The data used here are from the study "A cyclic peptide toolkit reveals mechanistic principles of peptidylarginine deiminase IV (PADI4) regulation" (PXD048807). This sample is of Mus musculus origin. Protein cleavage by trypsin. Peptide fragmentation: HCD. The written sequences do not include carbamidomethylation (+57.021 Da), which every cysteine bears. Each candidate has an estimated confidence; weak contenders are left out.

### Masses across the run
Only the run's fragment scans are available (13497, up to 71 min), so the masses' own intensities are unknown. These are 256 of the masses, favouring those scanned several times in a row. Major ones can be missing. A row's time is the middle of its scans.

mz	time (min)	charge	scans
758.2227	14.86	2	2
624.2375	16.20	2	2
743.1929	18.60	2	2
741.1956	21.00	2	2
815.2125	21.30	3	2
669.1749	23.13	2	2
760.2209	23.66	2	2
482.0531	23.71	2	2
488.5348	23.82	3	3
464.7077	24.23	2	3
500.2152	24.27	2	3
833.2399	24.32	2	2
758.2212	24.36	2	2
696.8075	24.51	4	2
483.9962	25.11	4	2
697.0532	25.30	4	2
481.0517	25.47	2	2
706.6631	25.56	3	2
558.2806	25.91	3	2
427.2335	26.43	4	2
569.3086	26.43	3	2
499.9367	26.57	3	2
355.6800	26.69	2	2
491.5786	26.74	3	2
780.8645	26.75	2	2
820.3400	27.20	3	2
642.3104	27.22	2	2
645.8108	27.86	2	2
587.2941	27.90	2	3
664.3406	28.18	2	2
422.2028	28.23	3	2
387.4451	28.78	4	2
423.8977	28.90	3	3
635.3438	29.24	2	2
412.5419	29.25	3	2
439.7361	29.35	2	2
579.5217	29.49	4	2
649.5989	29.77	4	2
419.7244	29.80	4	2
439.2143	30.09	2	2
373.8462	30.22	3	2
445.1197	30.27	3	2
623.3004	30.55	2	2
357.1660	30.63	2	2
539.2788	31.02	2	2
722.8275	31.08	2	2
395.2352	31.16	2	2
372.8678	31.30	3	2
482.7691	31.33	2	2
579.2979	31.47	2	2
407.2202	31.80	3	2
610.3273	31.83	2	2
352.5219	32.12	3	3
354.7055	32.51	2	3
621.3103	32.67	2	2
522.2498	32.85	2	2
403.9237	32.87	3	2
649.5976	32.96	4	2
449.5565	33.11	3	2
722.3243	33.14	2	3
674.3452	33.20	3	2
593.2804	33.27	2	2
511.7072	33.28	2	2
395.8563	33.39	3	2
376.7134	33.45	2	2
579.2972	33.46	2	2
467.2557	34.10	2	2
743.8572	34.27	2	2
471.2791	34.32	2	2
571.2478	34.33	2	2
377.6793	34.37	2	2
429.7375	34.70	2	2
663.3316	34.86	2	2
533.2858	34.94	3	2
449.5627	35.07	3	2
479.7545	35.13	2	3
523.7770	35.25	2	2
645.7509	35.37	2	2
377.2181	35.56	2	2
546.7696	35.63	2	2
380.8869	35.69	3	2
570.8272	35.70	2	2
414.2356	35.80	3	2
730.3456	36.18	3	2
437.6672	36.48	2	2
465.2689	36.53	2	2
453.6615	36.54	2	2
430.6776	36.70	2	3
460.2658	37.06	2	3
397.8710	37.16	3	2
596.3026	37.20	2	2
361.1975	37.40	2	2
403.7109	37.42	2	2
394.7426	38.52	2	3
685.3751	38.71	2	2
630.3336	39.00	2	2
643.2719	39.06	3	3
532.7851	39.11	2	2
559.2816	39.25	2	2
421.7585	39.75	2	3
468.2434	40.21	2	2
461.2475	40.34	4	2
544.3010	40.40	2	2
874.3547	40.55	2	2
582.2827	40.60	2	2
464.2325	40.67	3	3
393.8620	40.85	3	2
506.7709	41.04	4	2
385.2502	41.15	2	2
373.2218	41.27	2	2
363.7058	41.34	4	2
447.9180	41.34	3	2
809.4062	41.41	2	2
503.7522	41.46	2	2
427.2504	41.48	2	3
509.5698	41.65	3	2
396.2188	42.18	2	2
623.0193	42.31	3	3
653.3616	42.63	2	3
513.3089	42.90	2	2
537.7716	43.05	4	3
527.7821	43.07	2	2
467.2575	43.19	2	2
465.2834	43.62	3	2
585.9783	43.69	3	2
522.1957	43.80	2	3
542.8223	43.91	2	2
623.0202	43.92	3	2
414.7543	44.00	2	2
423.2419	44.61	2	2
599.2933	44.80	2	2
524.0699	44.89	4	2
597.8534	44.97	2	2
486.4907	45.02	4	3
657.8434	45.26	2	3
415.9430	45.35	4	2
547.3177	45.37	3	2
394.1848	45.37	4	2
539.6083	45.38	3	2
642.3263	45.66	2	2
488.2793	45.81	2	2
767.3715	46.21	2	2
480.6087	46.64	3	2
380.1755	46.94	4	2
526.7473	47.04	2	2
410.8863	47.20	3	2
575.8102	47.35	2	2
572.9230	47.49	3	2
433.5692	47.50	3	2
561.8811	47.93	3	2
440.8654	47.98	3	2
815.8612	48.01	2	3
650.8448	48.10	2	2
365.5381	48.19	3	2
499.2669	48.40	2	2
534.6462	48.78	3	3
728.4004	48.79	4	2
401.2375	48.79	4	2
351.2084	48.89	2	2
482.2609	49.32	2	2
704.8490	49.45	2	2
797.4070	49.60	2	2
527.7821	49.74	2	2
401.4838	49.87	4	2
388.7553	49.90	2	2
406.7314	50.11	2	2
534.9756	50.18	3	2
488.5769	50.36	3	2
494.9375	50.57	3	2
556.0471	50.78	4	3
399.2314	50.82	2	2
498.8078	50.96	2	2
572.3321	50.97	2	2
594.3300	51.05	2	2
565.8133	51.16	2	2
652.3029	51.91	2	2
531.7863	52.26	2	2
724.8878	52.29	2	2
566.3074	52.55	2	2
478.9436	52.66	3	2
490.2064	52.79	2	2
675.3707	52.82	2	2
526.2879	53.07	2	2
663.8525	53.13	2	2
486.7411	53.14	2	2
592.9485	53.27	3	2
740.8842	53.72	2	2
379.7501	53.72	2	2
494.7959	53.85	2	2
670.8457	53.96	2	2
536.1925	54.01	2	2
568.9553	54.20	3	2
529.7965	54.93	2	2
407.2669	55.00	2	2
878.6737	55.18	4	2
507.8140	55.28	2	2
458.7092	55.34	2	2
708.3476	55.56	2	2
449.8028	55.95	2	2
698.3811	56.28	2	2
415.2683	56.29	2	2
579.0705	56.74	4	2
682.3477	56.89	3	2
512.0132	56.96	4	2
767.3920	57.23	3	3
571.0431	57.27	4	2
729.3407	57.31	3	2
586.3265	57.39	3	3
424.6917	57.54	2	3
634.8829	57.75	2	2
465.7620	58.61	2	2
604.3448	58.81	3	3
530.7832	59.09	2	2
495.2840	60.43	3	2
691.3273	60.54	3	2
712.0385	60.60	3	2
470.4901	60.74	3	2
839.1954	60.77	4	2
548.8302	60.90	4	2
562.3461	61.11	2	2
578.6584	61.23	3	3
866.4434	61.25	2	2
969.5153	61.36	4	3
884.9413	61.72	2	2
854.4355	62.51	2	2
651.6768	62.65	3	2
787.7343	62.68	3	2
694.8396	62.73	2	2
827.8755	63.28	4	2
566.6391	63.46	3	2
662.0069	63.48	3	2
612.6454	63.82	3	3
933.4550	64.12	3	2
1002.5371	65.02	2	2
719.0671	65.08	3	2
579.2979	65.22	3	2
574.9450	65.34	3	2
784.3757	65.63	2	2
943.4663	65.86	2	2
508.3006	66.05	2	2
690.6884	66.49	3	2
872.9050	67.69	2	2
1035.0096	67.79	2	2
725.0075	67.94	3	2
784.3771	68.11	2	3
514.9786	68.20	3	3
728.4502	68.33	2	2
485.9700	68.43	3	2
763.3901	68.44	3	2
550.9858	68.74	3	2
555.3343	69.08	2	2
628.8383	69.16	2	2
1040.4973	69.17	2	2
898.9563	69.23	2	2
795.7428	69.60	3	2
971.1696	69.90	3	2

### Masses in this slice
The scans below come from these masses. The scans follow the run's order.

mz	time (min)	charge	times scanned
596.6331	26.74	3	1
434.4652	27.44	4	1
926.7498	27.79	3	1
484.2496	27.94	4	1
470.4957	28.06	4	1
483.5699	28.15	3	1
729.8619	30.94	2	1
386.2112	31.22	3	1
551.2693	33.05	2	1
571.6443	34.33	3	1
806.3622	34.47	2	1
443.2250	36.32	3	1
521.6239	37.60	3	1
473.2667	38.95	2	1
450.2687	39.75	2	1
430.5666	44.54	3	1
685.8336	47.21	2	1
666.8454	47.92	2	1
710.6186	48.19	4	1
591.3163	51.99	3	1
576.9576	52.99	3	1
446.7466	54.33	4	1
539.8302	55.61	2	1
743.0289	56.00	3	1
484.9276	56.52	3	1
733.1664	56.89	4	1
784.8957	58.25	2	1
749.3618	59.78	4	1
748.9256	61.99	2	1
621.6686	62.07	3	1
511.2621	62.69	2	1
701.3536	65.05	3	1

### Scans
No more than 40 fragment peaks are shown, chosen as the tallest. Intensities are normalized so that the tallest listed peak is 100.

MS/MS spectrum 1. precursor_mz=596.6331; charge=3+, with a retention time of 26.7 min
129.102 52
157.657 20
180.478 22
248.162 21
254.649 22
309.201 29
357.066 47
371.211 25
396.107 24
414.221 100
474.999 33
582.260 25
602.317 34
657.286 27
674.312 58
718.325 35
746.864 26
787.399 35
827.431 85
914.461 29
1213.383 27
Best match: KSQSENLSSPQNNQVK (confidence 90%)
Ions assigned: 129.102: y1-H2O, 414.221: y7²⁺, 582.260: int(PQNNQ), 602.317: y5, 657.286: b6-NH3, 674.312: b6, 787.399: b7, 827.431: y7, 914.461: y8

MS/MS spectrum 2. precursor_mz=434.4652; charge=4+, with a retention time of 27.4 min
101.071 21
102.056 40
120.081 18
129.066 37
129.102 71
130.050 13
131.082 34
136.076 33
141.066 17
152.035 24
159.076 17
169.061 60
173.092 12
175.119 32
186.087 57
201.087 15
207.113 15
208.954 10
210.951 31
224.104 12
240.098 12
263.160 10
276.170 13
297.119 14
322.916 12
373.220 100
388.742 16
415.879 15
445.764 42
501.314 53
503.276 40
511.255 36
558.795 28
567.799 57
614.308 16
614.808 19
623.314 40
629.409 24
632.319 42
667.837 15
Best match: GQQSAEEDNFKKPTR (confidence 99%)
Ions assigned: 101.071: immonium Q, 102.056: immonium E, 120.081: immonium F, 131.082: int(SA-CO), 141.066: int(SA-H2O), 159.076: int(SA), 169.061: b2-NH3, 173.092: int(AE-CO), 175.119: y1, 186.087: b2, 201.087: int(AE), 276.170: y2, 297.119: b3-NH3, 373.220: y3, 388.742: y6²⁺, 445.764: y7²⁺, 501.314: y4, 503.276: y8²⁺, 558.795: y9-H2O²⁺, 567.799: y9²⁺, 623.314: y10-H2O²⁺, 629.409: y5, 632.319: y10²⁺, 667.837: y11²⁺

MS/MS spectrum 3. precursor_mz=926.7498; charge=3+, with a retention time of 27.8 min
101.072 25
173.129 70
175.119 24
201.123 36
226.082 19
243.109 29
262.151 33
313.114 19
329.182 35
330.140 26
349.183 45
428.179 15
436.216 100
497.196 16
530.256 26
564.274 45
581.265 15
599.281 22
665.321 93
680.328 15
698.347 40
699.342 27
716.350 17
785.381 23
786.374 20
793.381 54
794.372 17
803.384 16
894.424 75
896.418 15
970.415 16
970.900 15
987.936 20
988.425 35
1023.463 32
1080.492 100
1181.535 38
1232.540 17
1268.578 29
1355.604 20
Best match: unknown

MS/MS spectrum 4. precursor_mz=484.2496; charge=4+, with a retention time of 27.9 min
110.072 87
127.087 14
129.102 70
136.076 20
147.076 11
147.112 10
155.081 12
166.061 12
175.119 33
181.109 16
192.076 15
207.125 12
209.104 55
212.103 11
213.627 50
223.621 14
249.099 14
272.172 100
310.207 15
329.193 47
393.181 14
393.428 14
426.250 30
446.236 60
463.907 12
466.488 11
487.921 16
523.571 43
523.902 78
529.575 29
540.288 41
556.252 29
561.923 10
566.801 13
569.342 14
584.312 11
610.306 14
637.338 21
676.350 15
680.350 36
Best match: AHQLQSHPNLQPHPSSR (confidence 90%)
Ions assigned: 110.072: immonium H, 175.119: y1, 181.109: a2, 209.104: b2, 223.621: y4²⁺, 446.236: y4, 466.488: y16⁴⁺, 566.801: y10²⁺, 676.350: b12²⁺, 680.350: y6

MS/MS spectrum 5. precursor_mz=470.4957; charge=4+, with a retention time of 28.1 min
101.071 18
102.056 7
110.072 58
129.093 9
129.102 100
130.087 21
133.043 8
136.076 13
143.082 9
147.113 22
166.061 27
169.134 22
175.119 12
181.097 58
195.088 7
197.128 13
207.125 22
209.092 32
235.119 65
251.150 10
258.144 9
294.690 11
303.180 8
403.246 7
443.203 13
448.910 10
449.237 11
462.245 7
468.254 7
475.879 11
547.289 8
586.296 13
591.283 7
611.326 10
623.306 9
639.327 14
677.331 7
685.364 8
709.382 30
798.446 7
Best match: EPPHPVQTGHLVHSSQK isolated at M+1 (confidence 99%)
Ions assigned: 101.071: immonium Q, 102.056: a1, 110.072: immonium H, 129.102: y1-H2O, 130.087: y1-NH3, 147.113: y1, 209.092: b2-H2O, 258.144: y2-NH3, 443.203: b4-H2O, 449.237: y4, 462.245: int(HPVQ), 468.254: y8²⁺, 547.289: y10²⁺, 586.296: y5, 611.326: y11²⁺, 639.327: b6-H2O, 685.364: y6, 709.382: y13²⁺, 798.446: y7

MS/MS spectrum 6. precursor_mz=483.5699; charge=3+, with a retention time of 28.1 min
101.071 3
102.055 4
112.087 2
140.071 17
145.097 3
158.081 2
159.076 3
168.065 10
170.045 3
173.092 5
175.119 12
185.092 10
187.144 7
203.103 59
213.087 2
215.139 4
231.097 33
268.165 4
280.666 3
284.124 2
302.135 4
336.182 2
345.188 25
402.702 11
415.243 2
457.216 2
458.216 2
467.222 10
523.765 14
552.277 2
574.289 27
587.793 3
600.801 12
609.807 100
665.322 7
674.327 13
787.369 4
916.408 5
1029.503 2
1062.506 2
Best match: TEATLEDEQTRR (confidence 99%)
Ions assigned: 101.071: immonium Q, 102.055: immonium E, 112.087: immonium R-NH3, 145.097: int(AT-CO), 173.092: int(AT), 175.119: y1, 187.144: int(TL-CO), 203.103: a2, 213.087: b2-H2O, 215.139: int(TL), 231.097: b2, 280.666: y4²⁺, 284.124: b3-H2O, 302.135: b3, 336.182: y5-H2O²⁺, 345.188: y5²⁺, 402.702: y6²⁺, 415.243: y3-NH3, 458.216: y7-H2O²⁺, 467.222: y7²⁺, 523.765: y8²⁺, 574.289: y9²⁺, 600.801: y10-H2O²⁺, 609.807: y10²⁺, 665.322: y11-H2O²⁺, 674.327: y11²⁺, 787.369: y6-NH3, 916.408: y7-NH3, 1029.503: y8-NH3

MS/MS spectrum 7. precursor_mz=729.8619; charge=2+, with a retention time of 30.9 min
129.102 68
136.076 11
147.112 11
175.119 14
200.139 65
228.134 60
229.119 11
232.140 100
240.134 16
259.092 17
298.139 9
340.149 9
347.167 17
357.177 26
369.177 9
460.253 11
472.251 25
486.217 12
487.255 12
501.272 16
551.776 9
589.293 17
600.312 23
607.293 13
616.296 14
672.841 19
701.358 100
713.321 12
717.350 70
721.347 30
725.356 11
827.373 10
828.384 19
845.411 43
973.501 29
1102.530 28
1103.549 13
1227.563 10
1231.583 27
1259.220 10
Best match: NLEEKQGAEIDGR (confidence 99%)
Ions assigned: 175.119: y1, 200.139: a2, 228.134: b2, 229.119: int(ID), 232.140: y2, 259.092: int(EE), 340.149: b3-NH3, 347.167: y3, 357.177: b3, 460.253: y4, 486.217: b4, 487.255: y9²⁺, 551.776: y10²⁺, 589.293: y5, 607.293: y11-H2O²⁺, 616.296: y11²⁺, 672.841: y12²⁺, 717.350: y7, 721.347: p-NH3²⁺, 828.384: y8-NH3, 845.411: y8, 973.501: y9, 1231.583: y11

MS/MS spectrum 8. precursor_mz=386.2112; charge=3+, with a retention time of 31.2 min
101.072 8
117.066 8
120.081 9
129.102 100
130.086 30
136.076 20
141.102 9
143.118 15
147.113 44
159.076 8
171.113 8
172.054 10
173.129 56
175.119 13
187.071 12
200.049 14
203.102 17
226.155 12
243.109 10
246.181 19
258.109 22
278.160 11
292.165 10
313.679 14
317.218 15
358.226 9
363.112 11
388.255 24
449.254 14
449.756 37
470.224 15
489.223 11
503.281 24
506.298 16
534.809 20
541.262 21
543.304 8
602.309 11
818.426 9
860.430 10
Best match: APKEDIDAAVK (confidence 99%)
Ions assigned: 129.102: y1-H2O, 130.086: y1-NH3, 141.102: a2, 147.113: y1, 246.181: y2, 258.109: int(DAA), 317.218: y3, 388.255: y4, 470.224: int(PKED), 503.281: y5, 541.262: b5, 860.430: y8

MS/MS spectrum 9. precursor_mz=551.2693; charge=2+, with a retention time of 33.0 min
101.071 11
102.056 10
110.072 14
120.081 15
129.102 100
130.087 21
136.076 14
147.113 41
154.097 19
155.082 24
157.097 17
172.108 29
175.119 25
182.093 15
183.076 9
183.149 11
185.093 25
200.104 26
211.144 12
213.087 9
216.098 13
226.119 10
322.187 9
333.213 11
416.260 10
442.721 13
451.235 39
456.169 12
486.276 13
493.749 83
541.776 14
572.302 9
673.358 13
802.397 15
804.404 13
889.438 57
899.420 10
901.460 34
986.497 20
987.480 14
Best match: not identified

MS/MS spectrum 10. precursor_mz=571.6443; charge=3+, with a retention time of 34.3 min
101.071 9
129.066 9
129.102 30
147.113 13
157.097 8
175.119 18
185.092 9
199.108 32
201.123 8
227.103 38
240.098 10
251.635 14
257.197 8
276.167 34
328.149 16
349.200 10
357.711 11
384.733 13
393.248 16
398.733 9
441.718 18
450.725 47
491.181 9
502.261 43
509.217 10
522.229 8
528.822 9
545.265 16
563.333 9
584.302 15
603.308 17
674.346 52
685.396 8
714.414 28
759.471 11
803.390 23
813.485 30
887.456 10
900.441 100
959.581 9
Best match: KKTDLQVPETAPETR (confidence 98%)
Ions assigned: 101.071: immonium Q, 129.102: b2²⁺, 175.119: y1, 199.108: int(PE-CO), 227.103: int(PE), 251.635: y4²⁺, 257.197: b2, 276.167: y2, 328.149: int(PET), 349.200: b6-NH3²⁺, 357.711: b6²⁺, 398.733: b7-NH3²⁺, 441.718: y8-H2O²⁺, 450.725: y8²⁺, 502.261: y4, 674.346: y6, 714.414: b6, 803.390: y7, 813.485: b7, 900.441: y8

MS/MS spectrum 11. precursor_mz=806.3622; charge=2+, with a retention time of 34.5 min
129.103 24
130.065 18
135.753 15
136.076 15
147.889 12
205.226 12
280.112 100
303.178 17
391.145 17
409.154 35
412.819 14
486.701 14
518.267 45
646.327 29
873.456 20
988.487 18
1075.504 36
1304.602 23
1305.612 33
Best match: CFTQSDNLQSQQR (confidence 99%)
Ions assigned: 280.112: a2, 303.178: y2, 391.145: b3-H2O, 409.154: b3, 518.267: y4, 646.327: y5, 873.456: y7, 988.487: y8, 1075.504: y9, 1304.602: y11, 1305.612: y11 isotope

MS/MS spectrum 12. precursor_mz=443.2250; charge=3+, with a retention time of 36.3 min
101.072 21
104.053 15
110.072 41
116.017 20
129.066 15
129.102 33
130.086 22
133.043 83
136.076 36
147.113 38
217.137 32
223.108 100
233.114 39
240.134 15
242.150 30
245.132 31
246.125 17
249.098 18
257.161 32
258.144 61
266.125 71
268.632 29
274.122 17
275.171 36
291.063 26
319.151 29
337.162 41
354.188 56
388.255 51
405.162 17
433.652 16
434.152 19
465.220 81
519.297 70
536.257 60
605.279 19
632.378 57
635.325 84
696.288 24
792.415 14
Best match: HQAQACLMLQK (confidence 99%)
Ions assigned: 101.072: immonium Q, 104.053: immonium M, 110.072: immonium H, 129.102: y1-H2O, 130.086: y1-NH3, 133.043: immonium C(cam), 147.113: y1, 217.137: int(LM-CO), 233.114: b4²⁺, 242.150: int(LQ), 245.132: int(LM), 246.125: int(CL-CO), 249.098: b2-NH3, 257.161: y2-H2O, 258.144: y2-NH3, 266.125: b2, 268.632: b5²⁺, 274.122: int(CL), 275.171: y2, 319.151: b3-H2O, 337.162: b3, 388.255: y3, 405.162: int(CLM), 465.220: b4, 519.297: y4, 536.257: b5, 632.378: y5, 696.288: b6, 792.415: y6

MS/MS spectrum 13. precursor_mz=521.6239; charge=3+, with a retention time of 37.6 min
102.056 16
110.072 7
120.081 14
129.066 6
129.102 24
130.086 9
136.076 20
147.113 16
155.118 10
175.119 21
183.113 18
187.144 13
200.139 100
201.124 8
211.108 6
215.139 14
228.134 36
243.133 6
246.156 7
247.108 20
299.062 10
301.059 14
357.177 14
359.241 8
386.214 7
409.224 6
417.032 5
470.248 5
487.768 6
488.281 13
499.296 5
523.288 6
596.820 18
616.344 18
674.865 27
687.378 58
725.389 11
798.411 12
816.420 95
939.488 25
Best match: LTGVFAPRPSAGPHR (confidence 99%)
Ions assigned: 110.072: immonium H, 120.081: immonium F, 175.119: y1, 187.144: a2, 215.139: b2, 487.768: y9²⁺, 523.288: y10²⁺, 596.820: y11²⁺, 674.865: y13²⁺, 725.389: y14²⁺

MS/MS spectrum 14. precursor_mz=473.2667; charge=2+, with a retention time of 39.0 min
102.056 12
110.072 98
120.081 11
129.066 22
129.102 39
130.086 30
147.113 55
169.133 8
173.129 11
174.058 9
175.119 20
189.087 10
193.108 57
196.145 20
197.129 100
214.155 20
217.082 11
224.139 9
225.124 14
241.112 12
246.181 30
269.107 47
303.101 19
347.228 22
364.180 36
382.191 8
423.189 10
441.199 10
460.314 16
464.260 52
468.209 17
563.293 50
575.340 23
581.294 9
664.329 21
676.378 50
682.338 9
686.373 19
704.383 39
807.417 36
Best match: QIEDLTVK (confidence 99%)
Ions assigned: 102.056: immonium E, 129.102: y1-H2O, 130.086: y1-NH3, 147.113: y1, 214.155: a2, 224.139: b2-H2O, 225.124: b2-NH3, 246.181: y2, 347.228: y3, 460.314: y4, 464.260: p-H2O²⁺, 468.209: b4-H2O, 575.340: y5, 581.294: b5-H2O, 682.338: b6-H2O, 686.373: y6-H2O, 704.383: y6
Probable co-eluting peptide: HMLPSGFR, 2+, precursor 472.74. Ions: 175.119: y1, 269.107: b2, 382.191: b3, 563.293: y5, 676.378: y6, 807.417: y7

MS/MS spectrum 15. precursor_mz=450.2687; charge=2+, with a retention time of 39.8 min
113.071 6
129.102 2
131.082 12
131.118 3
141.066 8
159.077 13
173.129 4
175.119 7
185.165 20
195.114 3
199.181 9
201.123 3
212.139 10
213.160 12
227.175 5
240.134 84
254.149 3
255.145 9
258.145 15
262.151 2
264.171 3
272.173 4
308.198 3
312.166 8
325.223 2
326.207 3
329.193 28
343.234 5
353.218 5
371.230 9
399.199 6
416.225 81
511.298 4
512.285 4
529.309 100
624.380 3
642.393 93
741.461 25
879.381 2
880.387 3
Best match: GTVLLSGPR (confidence 99%)
Ions assigned: 131.082: a2, 141.066: b2-H2O, 159.077: b2, 173.129: int(TV-CO), 175.119: y1, 185.165: int(VL-CO), 199.181: int(LL-CO), 201.123: int(TV), 213.160: int(VL), 227.175: int(LL), 240.134: b3-H2O, 255.145: y2-NH3, 258.145: b3, 272.173: y2, 312.166: y3-NH3, 329.193: y3, 343.234: a4, 353.218: b4-H2O, 371.230: b4, 399.199: y4-NH3, 416.225: y4, 511.298: y5-H2O, 512.285: y5-NH3, 529.309: y5, 624.380: y6-H2O, 642.393: y6, 741.461: y7

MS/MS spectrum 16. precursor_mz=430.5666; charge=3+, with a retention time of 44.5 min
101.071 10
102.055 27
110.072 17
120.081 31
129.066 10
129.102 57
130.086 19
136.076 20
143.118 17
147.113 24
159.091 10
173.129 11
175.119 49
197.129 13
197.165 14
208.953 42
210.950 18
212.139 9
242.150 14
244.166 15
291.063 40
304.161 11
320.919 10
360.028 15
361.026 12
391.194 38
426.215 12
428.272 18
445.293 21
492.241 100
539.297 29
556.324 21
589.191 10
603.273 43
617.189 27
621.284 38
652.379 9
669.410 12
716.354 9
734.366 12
Best match: KWLQLETSER (confidence 99%)
Ions assigned: 101.071: immonium Q, 102.055: immonium E, 159.091: immonium W, 175.119: y1, 242.150: int(LQ), 304.161: y2, 391.194: y3, 492.241: y4, 539.297: b4-NH3, 556.324: b4, 603.273: y5-H2O, 621.284: y5, 652.379: b5-NH3, 669.410: b5, 716.354: y6-H2O, 734.366: y6

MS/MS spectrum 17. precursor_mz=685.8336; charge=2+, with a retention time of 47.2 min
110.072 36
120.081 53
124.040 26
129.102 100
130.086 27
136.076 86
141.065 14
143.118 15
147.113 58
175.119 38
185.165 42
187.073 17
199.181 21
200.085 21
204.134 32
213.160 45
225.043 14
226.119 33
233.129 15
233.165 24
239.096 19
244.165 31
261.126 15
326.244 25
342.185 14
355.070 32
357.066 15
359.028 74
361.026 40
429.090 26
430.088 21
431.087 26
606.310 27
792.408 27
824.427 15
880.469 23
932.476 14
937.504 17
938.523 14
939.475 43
Best match: GM[+15.9949]GGLFSVGETTAK (confidence 75%); else another sequence or form (confidence 25%)
Ions assigned: 120.081: immonium F, 129.102: y1-H2O, 130.086: y1-NH3, 141.065: b2-CH4SO, 147.113: y1, 606.310: y6, 792.408: y8, 939.475: y9

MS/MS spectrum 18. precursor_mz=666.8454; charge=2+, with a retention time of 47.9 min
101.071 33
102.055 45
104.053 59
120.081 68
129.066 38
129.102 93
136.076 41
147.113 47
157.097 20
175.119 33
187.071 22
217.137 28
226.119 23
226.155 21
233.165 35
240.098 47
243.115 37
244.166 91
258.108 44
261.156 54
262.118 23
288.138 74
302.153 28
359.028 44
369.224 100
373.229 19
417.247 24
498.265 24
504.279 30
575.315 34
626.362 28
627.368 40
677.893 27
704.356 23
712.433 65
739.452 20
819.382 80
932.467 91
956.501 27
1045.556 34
Best match: VGMLLDEASGVNK (confidence 99%)
Ions assigned: 102.055: immonium E, 104.053: immonium M, 129.102: a2, 147.113: y1, 157.097: b2, 261.156: y2, 288.138: b3, 302.153: int(GML), 417.247: y4, 504.279: y5, 575.315: y6, 704.356: y7, 819.382: y8, 932.467: y9, 1045.556: y10

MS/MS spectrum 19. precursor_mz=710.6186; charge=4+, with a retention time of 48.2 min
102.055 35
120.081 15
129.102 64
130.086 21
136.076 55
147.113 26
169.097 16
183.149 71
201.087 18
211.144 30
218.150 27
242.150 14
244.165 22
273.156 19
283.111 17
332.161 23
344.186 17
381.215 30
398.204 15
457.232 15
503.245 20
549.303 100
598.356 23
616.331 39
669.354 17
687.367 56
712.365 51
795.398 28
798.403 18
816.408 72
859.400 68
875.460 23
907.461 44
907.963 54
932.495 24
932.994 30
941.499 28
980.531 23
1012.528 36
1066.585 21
Best match: SGKTELAEPIAIRPTSETVM[+15.9949]YPAYAK (confidence 99%)
Ions assigned: 102.055: immonium E, 129.102: y1-H2O, 130.086: y1-NH3, 136.076: immonium Y, 147.113: y1, 169.097: int(PA), 183.149: int(PI-CO), 201.087: int(AE), 211.144: int(PI), 218.150: y2, 273.156: b3, 332.161: int(YPA), 344.186: b7²⁺, 381.215: y3, 457.232: b9²⁺, 503.245: b5, 549.303: y5, 616.331: b6, 669.354: b7-H2O, 687.367: b7, 712.365: y6, 795.398: y7-CH4SO, 798.403: b8-H2O, 816.408: b8, 859.400: y7, 875.460: y16-CH4SO²⁺, 907.461: y16²⁺, 907.963: y16²⁺ isotope, 932.495: b18-H2O²⁺, 932.994: b18-NH3²⁺, 941.499: b18²⁺, 980.531: y18-CH4SO²⁺, 1012.528: y18²⁺

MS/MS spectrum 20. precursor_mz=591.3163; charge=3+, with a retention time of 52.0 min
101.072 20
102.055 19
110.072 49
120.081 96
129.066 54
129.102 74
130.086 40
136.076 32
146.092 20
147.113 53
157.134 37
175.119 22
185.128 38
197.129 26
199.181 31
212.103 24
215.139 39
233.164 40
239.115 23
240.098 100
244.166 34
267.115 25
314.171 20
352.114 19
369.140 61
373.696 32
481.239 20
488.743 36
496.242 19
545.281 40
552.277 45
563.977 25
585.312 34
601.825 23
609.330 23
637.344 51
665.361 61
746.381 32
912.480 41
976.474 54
Best match: QQEIALITEHLM[+15.9949]TTK (confidence 99%)
Ions assigned: 101.072: a1, 102.055: immonium E, 110.072: immonium H, 129.102: y1-H2O, 130.086: y1-NH3, 147.113: y1, 157.134: int(IA-CO), 185.128: int(IA), 197.129: int(IT-H2O), 215.139: int(IT), 239.115: b2-H2O, 240.098: b2-NH3, 314.171: int(EIA), 369.140: b3-NH3, 373.696: y6²⁺, 481.239: b4-H2O, 488.743: y8²⁺, 496.242: y4, 545.281: y9²⁺, 552.277: b5-H2O, 585.312: p-H2O³⁺, 601.825: y10²⁺, 609.330: y5, 637.344: y11²⁺, 665.361: b6-H2O, 746.381: y6, 912.480: y8-CH4SO, 976.474: y8

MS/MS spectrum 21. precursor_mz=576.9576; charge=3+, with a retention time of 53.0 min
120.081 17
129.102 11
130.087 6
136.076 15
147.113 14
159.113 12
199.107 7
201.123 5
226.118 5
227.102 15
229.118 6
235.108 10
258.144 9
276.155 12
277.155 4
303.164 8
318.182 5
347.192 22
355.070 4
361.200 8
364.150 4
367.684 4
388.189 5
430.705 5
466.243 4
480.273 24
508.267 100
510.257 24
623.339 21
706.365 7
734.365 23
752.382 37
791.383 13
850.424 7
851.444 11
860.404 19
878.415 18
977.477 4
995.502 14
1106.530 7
Best match: RFGFPEGSVELYAEK (confidence 99%)
Ions assigned: 120.081: immonium F, 129.102: y1-H2O, 130.087: y1-NH3, 136.076: immonium Y, 147.113: y1, 199.107: int(PE-CO), 201.123: int(VE-CO), 227.102: int(PE), 229.118: int(VE), 235.108: int(YA), 258.144: y2-H2O, 276.155: y2, 277.155: int(LY), 303.164: b5²⁺, 347.192: y3, 361.200: b3, 364.150: int(YAE), 367.684: b6²⁺, 430.705: b8-H2O²⁺, 480.273: a4, 508.267: b4, 510.257: y4, 623.339: y5, 706.365: a6, 734.365: b6, 752.382: y6, 791.383: b7, 850.424: a8, 851.444: y7, 860.404: b8-H2O, 878.415: b8, 977.477: b9, 995.502: y9, 1106.530: b10

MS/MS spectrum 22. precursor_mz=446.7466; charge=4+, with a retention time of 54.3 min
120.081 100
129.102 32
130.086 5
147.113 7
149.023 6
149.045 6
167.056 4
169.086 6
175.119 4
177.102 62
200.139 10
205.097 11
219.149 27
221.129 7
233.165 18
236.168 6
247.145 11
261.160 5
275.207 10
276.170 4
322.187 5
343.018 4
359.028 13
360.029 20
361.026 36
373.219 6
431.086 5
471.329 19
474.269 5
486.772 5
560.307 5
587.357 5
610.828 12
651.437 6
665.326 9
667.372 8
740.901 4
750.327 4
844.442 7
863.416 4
Best match: GFVFITFKEEDPVKK (confidence 99%)
Ions assigned: 120.081: immonium F, 129.102: y1-H2O, 130.086: y1-NH3, 147.113: y1, 177.102: a2, 205.097: b2, 219.149: int(FV-CO), 233.165: int(FI-CO), 236.168: y4²⁺, 247.145: int(FV), 261.160: int(FI), 275.207: y2, 276.170: a3, 471.329: y4, 486.772: y8²⁺, 560.307: y9²⁺, 610.828: y10²⁺, 667.372: y11²⁺, 740.901: y12²⁺, 844.442: y7

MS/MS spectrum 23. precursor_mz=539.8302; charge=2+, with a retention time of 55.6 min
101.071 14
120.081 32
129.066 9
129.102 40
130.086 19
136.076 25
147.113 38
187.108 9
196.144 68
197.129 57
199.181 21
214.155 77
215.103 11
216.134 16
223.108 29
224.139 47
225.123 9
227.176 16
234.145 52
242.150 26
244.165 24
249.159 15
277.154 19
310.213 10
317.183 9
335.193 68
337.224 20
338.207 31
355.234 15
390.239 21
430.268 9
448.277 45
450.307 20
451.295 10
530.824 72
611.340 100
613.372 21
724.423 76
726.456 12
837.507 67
Best match: QLLLYLTSK (confidence 99%)
Ions assigned: 101.071: a1, 129.102: y1-H2O, 130.086: y1-NH3, 136.076: immonium Y, 147.113: y1, 199.181: int(LL-CO), 214.155: a2, 216.134: y2-H2O, 224.139: b2-H2O, 225.123: b2-NH3, 227.176: int(LL), 234.145: y2, 242.150: b2, 249.159: int(LY-CO), 277.154: int(LY), 317.183: y3-H2O, 335.193: y3, 337.224: b3-H2O, 338.207: b3-NH3, 355.234: b3, 390.239: int(LLY), 430.268: y4-H2O, 448.277: y4, 450.307: b4-H2O, 451.295: b4-NH3, 530.824: p-H2O²⁺, 611.340: y5, 613.372: b5-H2O, 724.423: y6, 726.456: b6-H2O, 837.507: y7

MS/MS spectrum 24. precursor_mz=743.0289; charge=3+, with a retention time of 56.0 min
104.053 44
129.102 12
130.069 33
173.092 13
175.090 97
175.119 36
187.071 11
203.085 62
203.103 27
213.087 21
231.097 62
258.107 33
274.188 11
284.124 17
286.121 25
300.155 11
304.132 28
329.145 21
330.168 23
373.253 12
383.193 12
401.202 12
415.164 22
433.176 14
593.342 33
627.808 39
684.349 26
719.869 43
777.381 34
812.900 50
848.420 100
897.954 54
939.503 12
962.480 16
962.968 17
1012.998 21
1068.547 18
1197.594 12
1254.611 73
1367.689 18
Best match: no peptide assigned

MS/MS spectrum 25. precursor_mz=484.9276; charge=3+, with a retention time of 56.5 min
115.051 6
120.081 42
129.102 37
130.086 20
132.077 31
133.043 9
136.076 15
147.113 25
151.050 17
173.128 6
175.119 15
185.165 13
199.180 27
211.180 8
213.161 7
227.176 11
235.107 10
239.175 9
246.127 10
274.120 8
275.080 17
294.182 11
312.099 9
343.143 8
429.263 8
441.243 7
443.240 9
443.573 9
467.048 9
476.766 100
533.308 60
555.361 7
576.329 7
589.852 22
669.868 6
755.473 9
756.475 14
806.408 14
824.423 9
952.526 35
Best match: NCLLPLREYFK (confidence 99%)
Ions assigned: 120.081: immonium F, 129.102: y1-H2O, 130.086: y1-NH3, 133.043: immonium C(cam), 136.076: immonium Y, 147.113: y1, 199.180: int(LL-CO), 227.176: int(LL), 246.127: int(CL-CO), 274.120: int(CL), 275.080: b2, 294.182: y2, 476.766: y7²⁺, 533.308: y8²⁺, 589.852: y9²⁺, 669.868: y10²⁺, 952.526: y7

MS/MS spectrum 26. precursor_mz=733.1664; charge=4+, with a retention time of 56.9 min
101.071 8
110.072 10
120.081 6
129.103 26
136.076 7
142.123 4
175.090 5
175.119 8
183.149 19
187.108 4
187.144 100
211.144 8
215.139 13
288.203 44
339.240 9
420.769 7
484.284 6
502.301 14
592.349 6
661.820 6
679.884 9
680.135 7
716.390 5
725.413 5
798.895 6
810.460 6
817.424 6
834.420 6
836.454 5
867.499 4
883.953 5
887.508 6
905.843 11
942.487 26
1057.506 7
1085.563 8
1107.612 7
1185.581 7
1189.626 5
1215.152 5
Best match: TIPIKYPLKEIVVIHQDPEALEDIR (confidence 90%)
Ions assigned: 101.071: immonium Q, 110.072: immonium H, 136.076: immonium Y, 175.119: y1, 183.149: int(IP-CO), 187.144: a2, 211.144: int(IP), 215.139: b2, 288.203: y2, 339.240: int(PIK), 502.301: int(PIKY), 592.349: b10²⁺, 661.820: y11²⁺, 716.390: y6, 817.424: y14²⁺, 905.843: y23³⁺, 942.487: y8, 1057.506: y9, 1107.612: b19²⁺, 1185.581: y10

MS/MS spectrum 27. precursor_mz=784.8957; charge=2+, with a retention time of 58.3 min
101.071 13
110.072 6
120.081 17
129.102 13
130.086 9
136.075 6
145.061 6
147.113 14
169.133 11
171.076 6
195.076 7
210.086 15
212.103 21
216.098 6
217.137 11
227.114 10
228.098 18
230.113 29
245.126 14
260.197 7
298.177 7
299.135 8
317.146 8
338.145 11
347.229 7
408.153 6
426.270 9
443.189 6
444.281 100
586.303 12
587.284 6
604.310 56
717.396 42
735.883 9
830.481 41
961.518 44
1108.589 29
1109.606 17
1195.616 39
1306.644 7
Best match: GSTQSFMLLCPSLK (confidence 99%)
Ions assigned: 101.071: immonium Q, 120.081: immonium F, 129.102: y1-H2O, 130.086: y1-NH3, 145.061: b2, 147.113: y1, 212.103: int(TQ-H2O), 216.098: int(QS), 228.098: b3-H2O, 230.113: int(TQ), 260.197: y2, 298.177: int(PSL), 299.135: int(STQ-H2O), 317.146: int(STQ), 347.229: y3, 426.270: y4-H2O, 443.189: b5-H2O, 444.281: y4, 586.303: y5-H2O, 587.284: y5-NH3, 604.310: y5, 717.396: y6, 830.481: y7, 961.518: y8, 1108.589: y9, 1195.616: y10, 1306.644: y11-NH3

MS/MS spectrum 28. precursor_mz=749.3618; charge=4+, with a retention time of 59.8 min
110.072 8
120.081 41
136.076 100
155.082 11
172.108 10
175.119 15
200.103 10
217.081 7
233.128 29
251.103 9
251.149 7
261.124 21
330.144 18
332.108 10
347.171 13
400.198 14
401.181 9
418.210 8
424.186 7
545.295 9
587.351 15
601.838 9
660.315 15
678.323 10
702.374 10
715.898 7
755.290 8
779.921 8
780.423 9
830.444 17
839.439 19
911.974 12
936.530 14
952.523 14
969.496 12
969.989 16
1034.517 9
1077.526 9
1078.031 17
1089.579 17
Best match: QAFAPYYSEDYTENLLHLHDAEIVR (confidence 99%)
Ions assigned: 110.072: immonium H, 120.081: immonium F, 136.076: immonium Y, 172.108: a2, 175.119: y1, 200.103: b2, 217.081: int(SE), 233.128: int(PY-CO), 251.103: int(YS), 251.149: int(LH), 261.124: int(PY), 330.144: b3-NH3, 332.108: int(SED), 347.171: b3, 400.198: b4-H2O, 401.181: b4-NH3, 418.210: b4, 424.186: int(PYY), 545.295: y9²⁺, 587.351: y5, 601.838: y10²⁺, 660.315: b6-H2O, 678.323: b6, 702.374: y6, 755.290: int(PYYSED), 779.921: y13²⁺, 780.423: y13²⁺ isotope, 830.444: y14²⁺, 839.439: y7, 911.974: y15²⁺, 952.523: y8, 969.496: y16²⁺, 1077.526: y18²⁺, 1078.031: y18²⁺ isotope, 1089.579: y9

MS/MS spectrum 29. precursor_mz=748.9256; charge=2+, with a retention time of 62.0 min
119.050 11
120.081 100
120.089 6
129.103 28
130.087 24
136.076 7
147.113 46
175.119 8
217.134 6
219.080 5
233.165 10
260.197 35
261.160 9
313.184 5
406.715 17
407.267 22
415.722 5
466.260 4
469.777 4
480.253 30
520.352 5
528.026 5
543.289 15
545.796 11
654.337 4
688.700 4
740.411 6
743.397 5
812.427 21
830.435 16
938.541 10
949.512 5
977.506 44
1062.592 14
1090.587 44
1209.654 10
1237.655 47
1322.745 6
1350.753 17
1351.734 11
Best match: RIASDSLSFLFIK (confidence 99%)
Ions assigned: 120.081: immonium F, 129.103: y1-H2O, 130.087: y1-NH3, 147.113: y1, 233.165: int(FL-CO), 260.197: y2, 261.160: int(FL), 406.715: b8-H2O²⁺, 407.267: y3, 415.722: b8²⁺, 480.253: b9-H2O²⁺, 520.352: y4, 543.289: b5, 545.796: b10²⁺, 740.411: p-NH3²⁺, 743.397: b7, 812.427: b8-H2O, 830.435: b8, 949.512: a9, 977.506: b9, 1062.592: a10, 1090.587: b10, 1209.654: y11-H2O, 1237.655: b11, 1322.745: y12-H2O, 1350.753: b12

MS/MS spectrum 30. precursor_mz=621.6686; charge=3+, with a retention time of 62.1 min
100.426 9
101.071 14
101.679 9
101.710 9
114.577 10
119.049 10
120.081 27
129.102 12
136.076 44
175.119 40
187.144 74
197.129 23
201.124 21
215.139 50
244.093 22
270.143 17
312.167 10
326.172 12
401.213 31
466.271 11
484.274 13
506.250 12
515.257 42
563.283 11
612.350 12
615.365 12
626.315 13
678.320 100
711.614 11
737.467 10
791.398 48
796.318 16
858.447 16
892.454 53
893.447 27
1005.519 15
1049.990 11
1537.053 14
Best match: ITISSLQDLTLYNPER (confidence 99%)
Ions assigned: 101.071: immonium Q, 136.076: immonium Y, 175.119: y1, 187.144: a2, 197.129: b2-H2O, 201.124: int(IS), 215.139: b2, 244.093: int(QD), 401.213: y3, 484.274: b5-H2O, 515.257: y4, 615.365: b6, 678.320: y5, 791.398: y6, 858.447: b8, 892.454: y7, 1005.519: y8

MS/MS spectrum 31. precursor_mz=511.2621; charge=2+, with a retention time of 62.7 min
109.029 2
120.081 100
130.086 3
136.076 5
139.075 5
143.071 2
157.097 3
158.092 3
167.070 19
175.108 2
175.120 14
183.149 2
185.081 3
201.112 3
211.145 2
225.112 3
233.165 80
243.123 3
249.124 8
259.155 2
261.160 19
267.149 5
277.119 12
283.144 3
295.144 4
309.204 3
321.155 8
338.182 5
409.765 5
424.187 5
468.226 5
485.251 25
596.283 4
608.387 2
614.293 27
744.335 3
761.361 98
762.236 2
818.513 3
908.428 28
Best match: LFFEFYR (confidence 99%)
Ions assigned: 120.081: immonium F, 136.076: immonium Y, 158.092: y1-NH3, 175.120: y1, 233.165: a2, 249.124: int(FE-CO), 261.160: b2, 267.149: int(FF-CO), 277.119: int(FE), 295.144: int(FF), 321.155: y2-NH3, 338.182: y2, 424.187: int(FFE), 468.226: y3-NH3, 485.251: y3, 596.283: y4-H2O, 614.293: y4, 744.335: y5-NH3, 761.361: y5, 908.428: y6

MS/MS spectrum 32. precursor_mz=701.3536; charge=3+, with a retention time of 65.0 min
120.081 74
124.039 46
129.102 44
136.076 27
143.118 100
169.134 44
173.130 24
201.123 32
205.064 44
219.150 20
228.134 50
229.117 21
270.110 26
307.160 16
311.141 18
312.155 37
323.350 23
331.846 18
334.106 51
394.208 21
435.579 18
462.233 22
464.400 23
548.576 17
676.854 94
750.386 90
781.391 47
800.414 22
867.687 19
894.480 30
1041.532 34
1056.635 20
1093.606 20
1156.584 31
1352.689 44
Best match: GLGM[+15.9949]EVFPVDFIYRPW[+31.9898]K (confidence 85%); else another sequence or form (confidence 15%)
Ions assigned: 120.081: immonium F, 129.102: y1-H2O, 136.076: immonium Y, 143.118: a2, 201.123: int(EV-CO), 205.064: int(GM[+15.9949]), 228.134: b3, 229.117: int(EV), 312.155: int(PVD), 334.106: int(GM[+15.9949]E), 462.233: y3, 676.854: y10²⁺, 750.386: y11²⁺, 781.391: y5, 894.480: y6, 1041.532: y7, 1156.584: y8, 1352.689: y10

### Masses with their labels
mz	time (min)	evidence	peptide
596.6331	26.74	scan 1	KSQSENLSSPQNNQVK
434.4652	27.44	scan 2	GQQSAEEDNFKKPTR
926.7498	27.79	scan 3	no label
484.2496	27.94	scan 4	AHQLQSHPNLQPHPSSR
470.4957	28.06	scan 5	EPPHPVQTGHLVHSSQK isolated at M+1
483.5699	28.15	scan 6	TEATLEDEQTRR
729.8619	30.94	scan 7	NLEEKQGAEIDGR
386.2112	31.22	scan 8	APKEDIDAAVK
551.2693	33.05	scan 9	no label
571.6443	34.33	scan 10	KKTDLQVPETAPETR
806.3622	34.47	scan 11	CFTQSDNLQSQQR
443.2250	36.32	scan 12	HQAQACLMLQK
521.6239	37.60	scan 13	LTGVFAPRPSAGPHR
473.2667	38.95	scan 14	QIEDLTVK
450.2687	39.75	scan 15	GTVLLSGPR
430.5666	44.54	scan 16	KWLQLETSER
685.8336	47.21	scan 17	GM[+15.9949]GGLFSVGETTAK (uncertain)
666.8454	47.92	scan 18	VGMLLDEASGVNK
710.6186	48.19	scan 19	SGKTELAEPIAIRPTSETVM[+15.9949]YPAYAK
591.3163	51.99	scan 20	QQEIALITEHLM[+15.9949]TTK
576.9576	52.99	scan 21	RFGFPEGSVELYAEK
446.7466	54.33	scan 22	GFVFITFKEEDPVKK
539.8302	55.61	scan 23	QLLLYLTSK
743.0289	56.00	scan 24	no label
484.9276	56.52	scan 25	NCLLPLREYFK
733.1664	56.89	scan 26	TIPIKYPLKEIVVIHQDPEALEDIR
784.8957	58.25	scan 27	GSTQSFMLLCPSLK
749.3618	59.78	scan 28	QAFAPYYSEDYTENLLHLHDAEIVR
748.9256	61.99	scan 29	RIASDSLSFLFIK
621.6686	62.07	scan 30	ITISSLQDLTLYNPER
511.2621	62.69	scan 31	LFFEFYR
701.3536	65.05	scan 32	GLGM[+15.9949]EVFPVDFIYRPW[+31.9898]K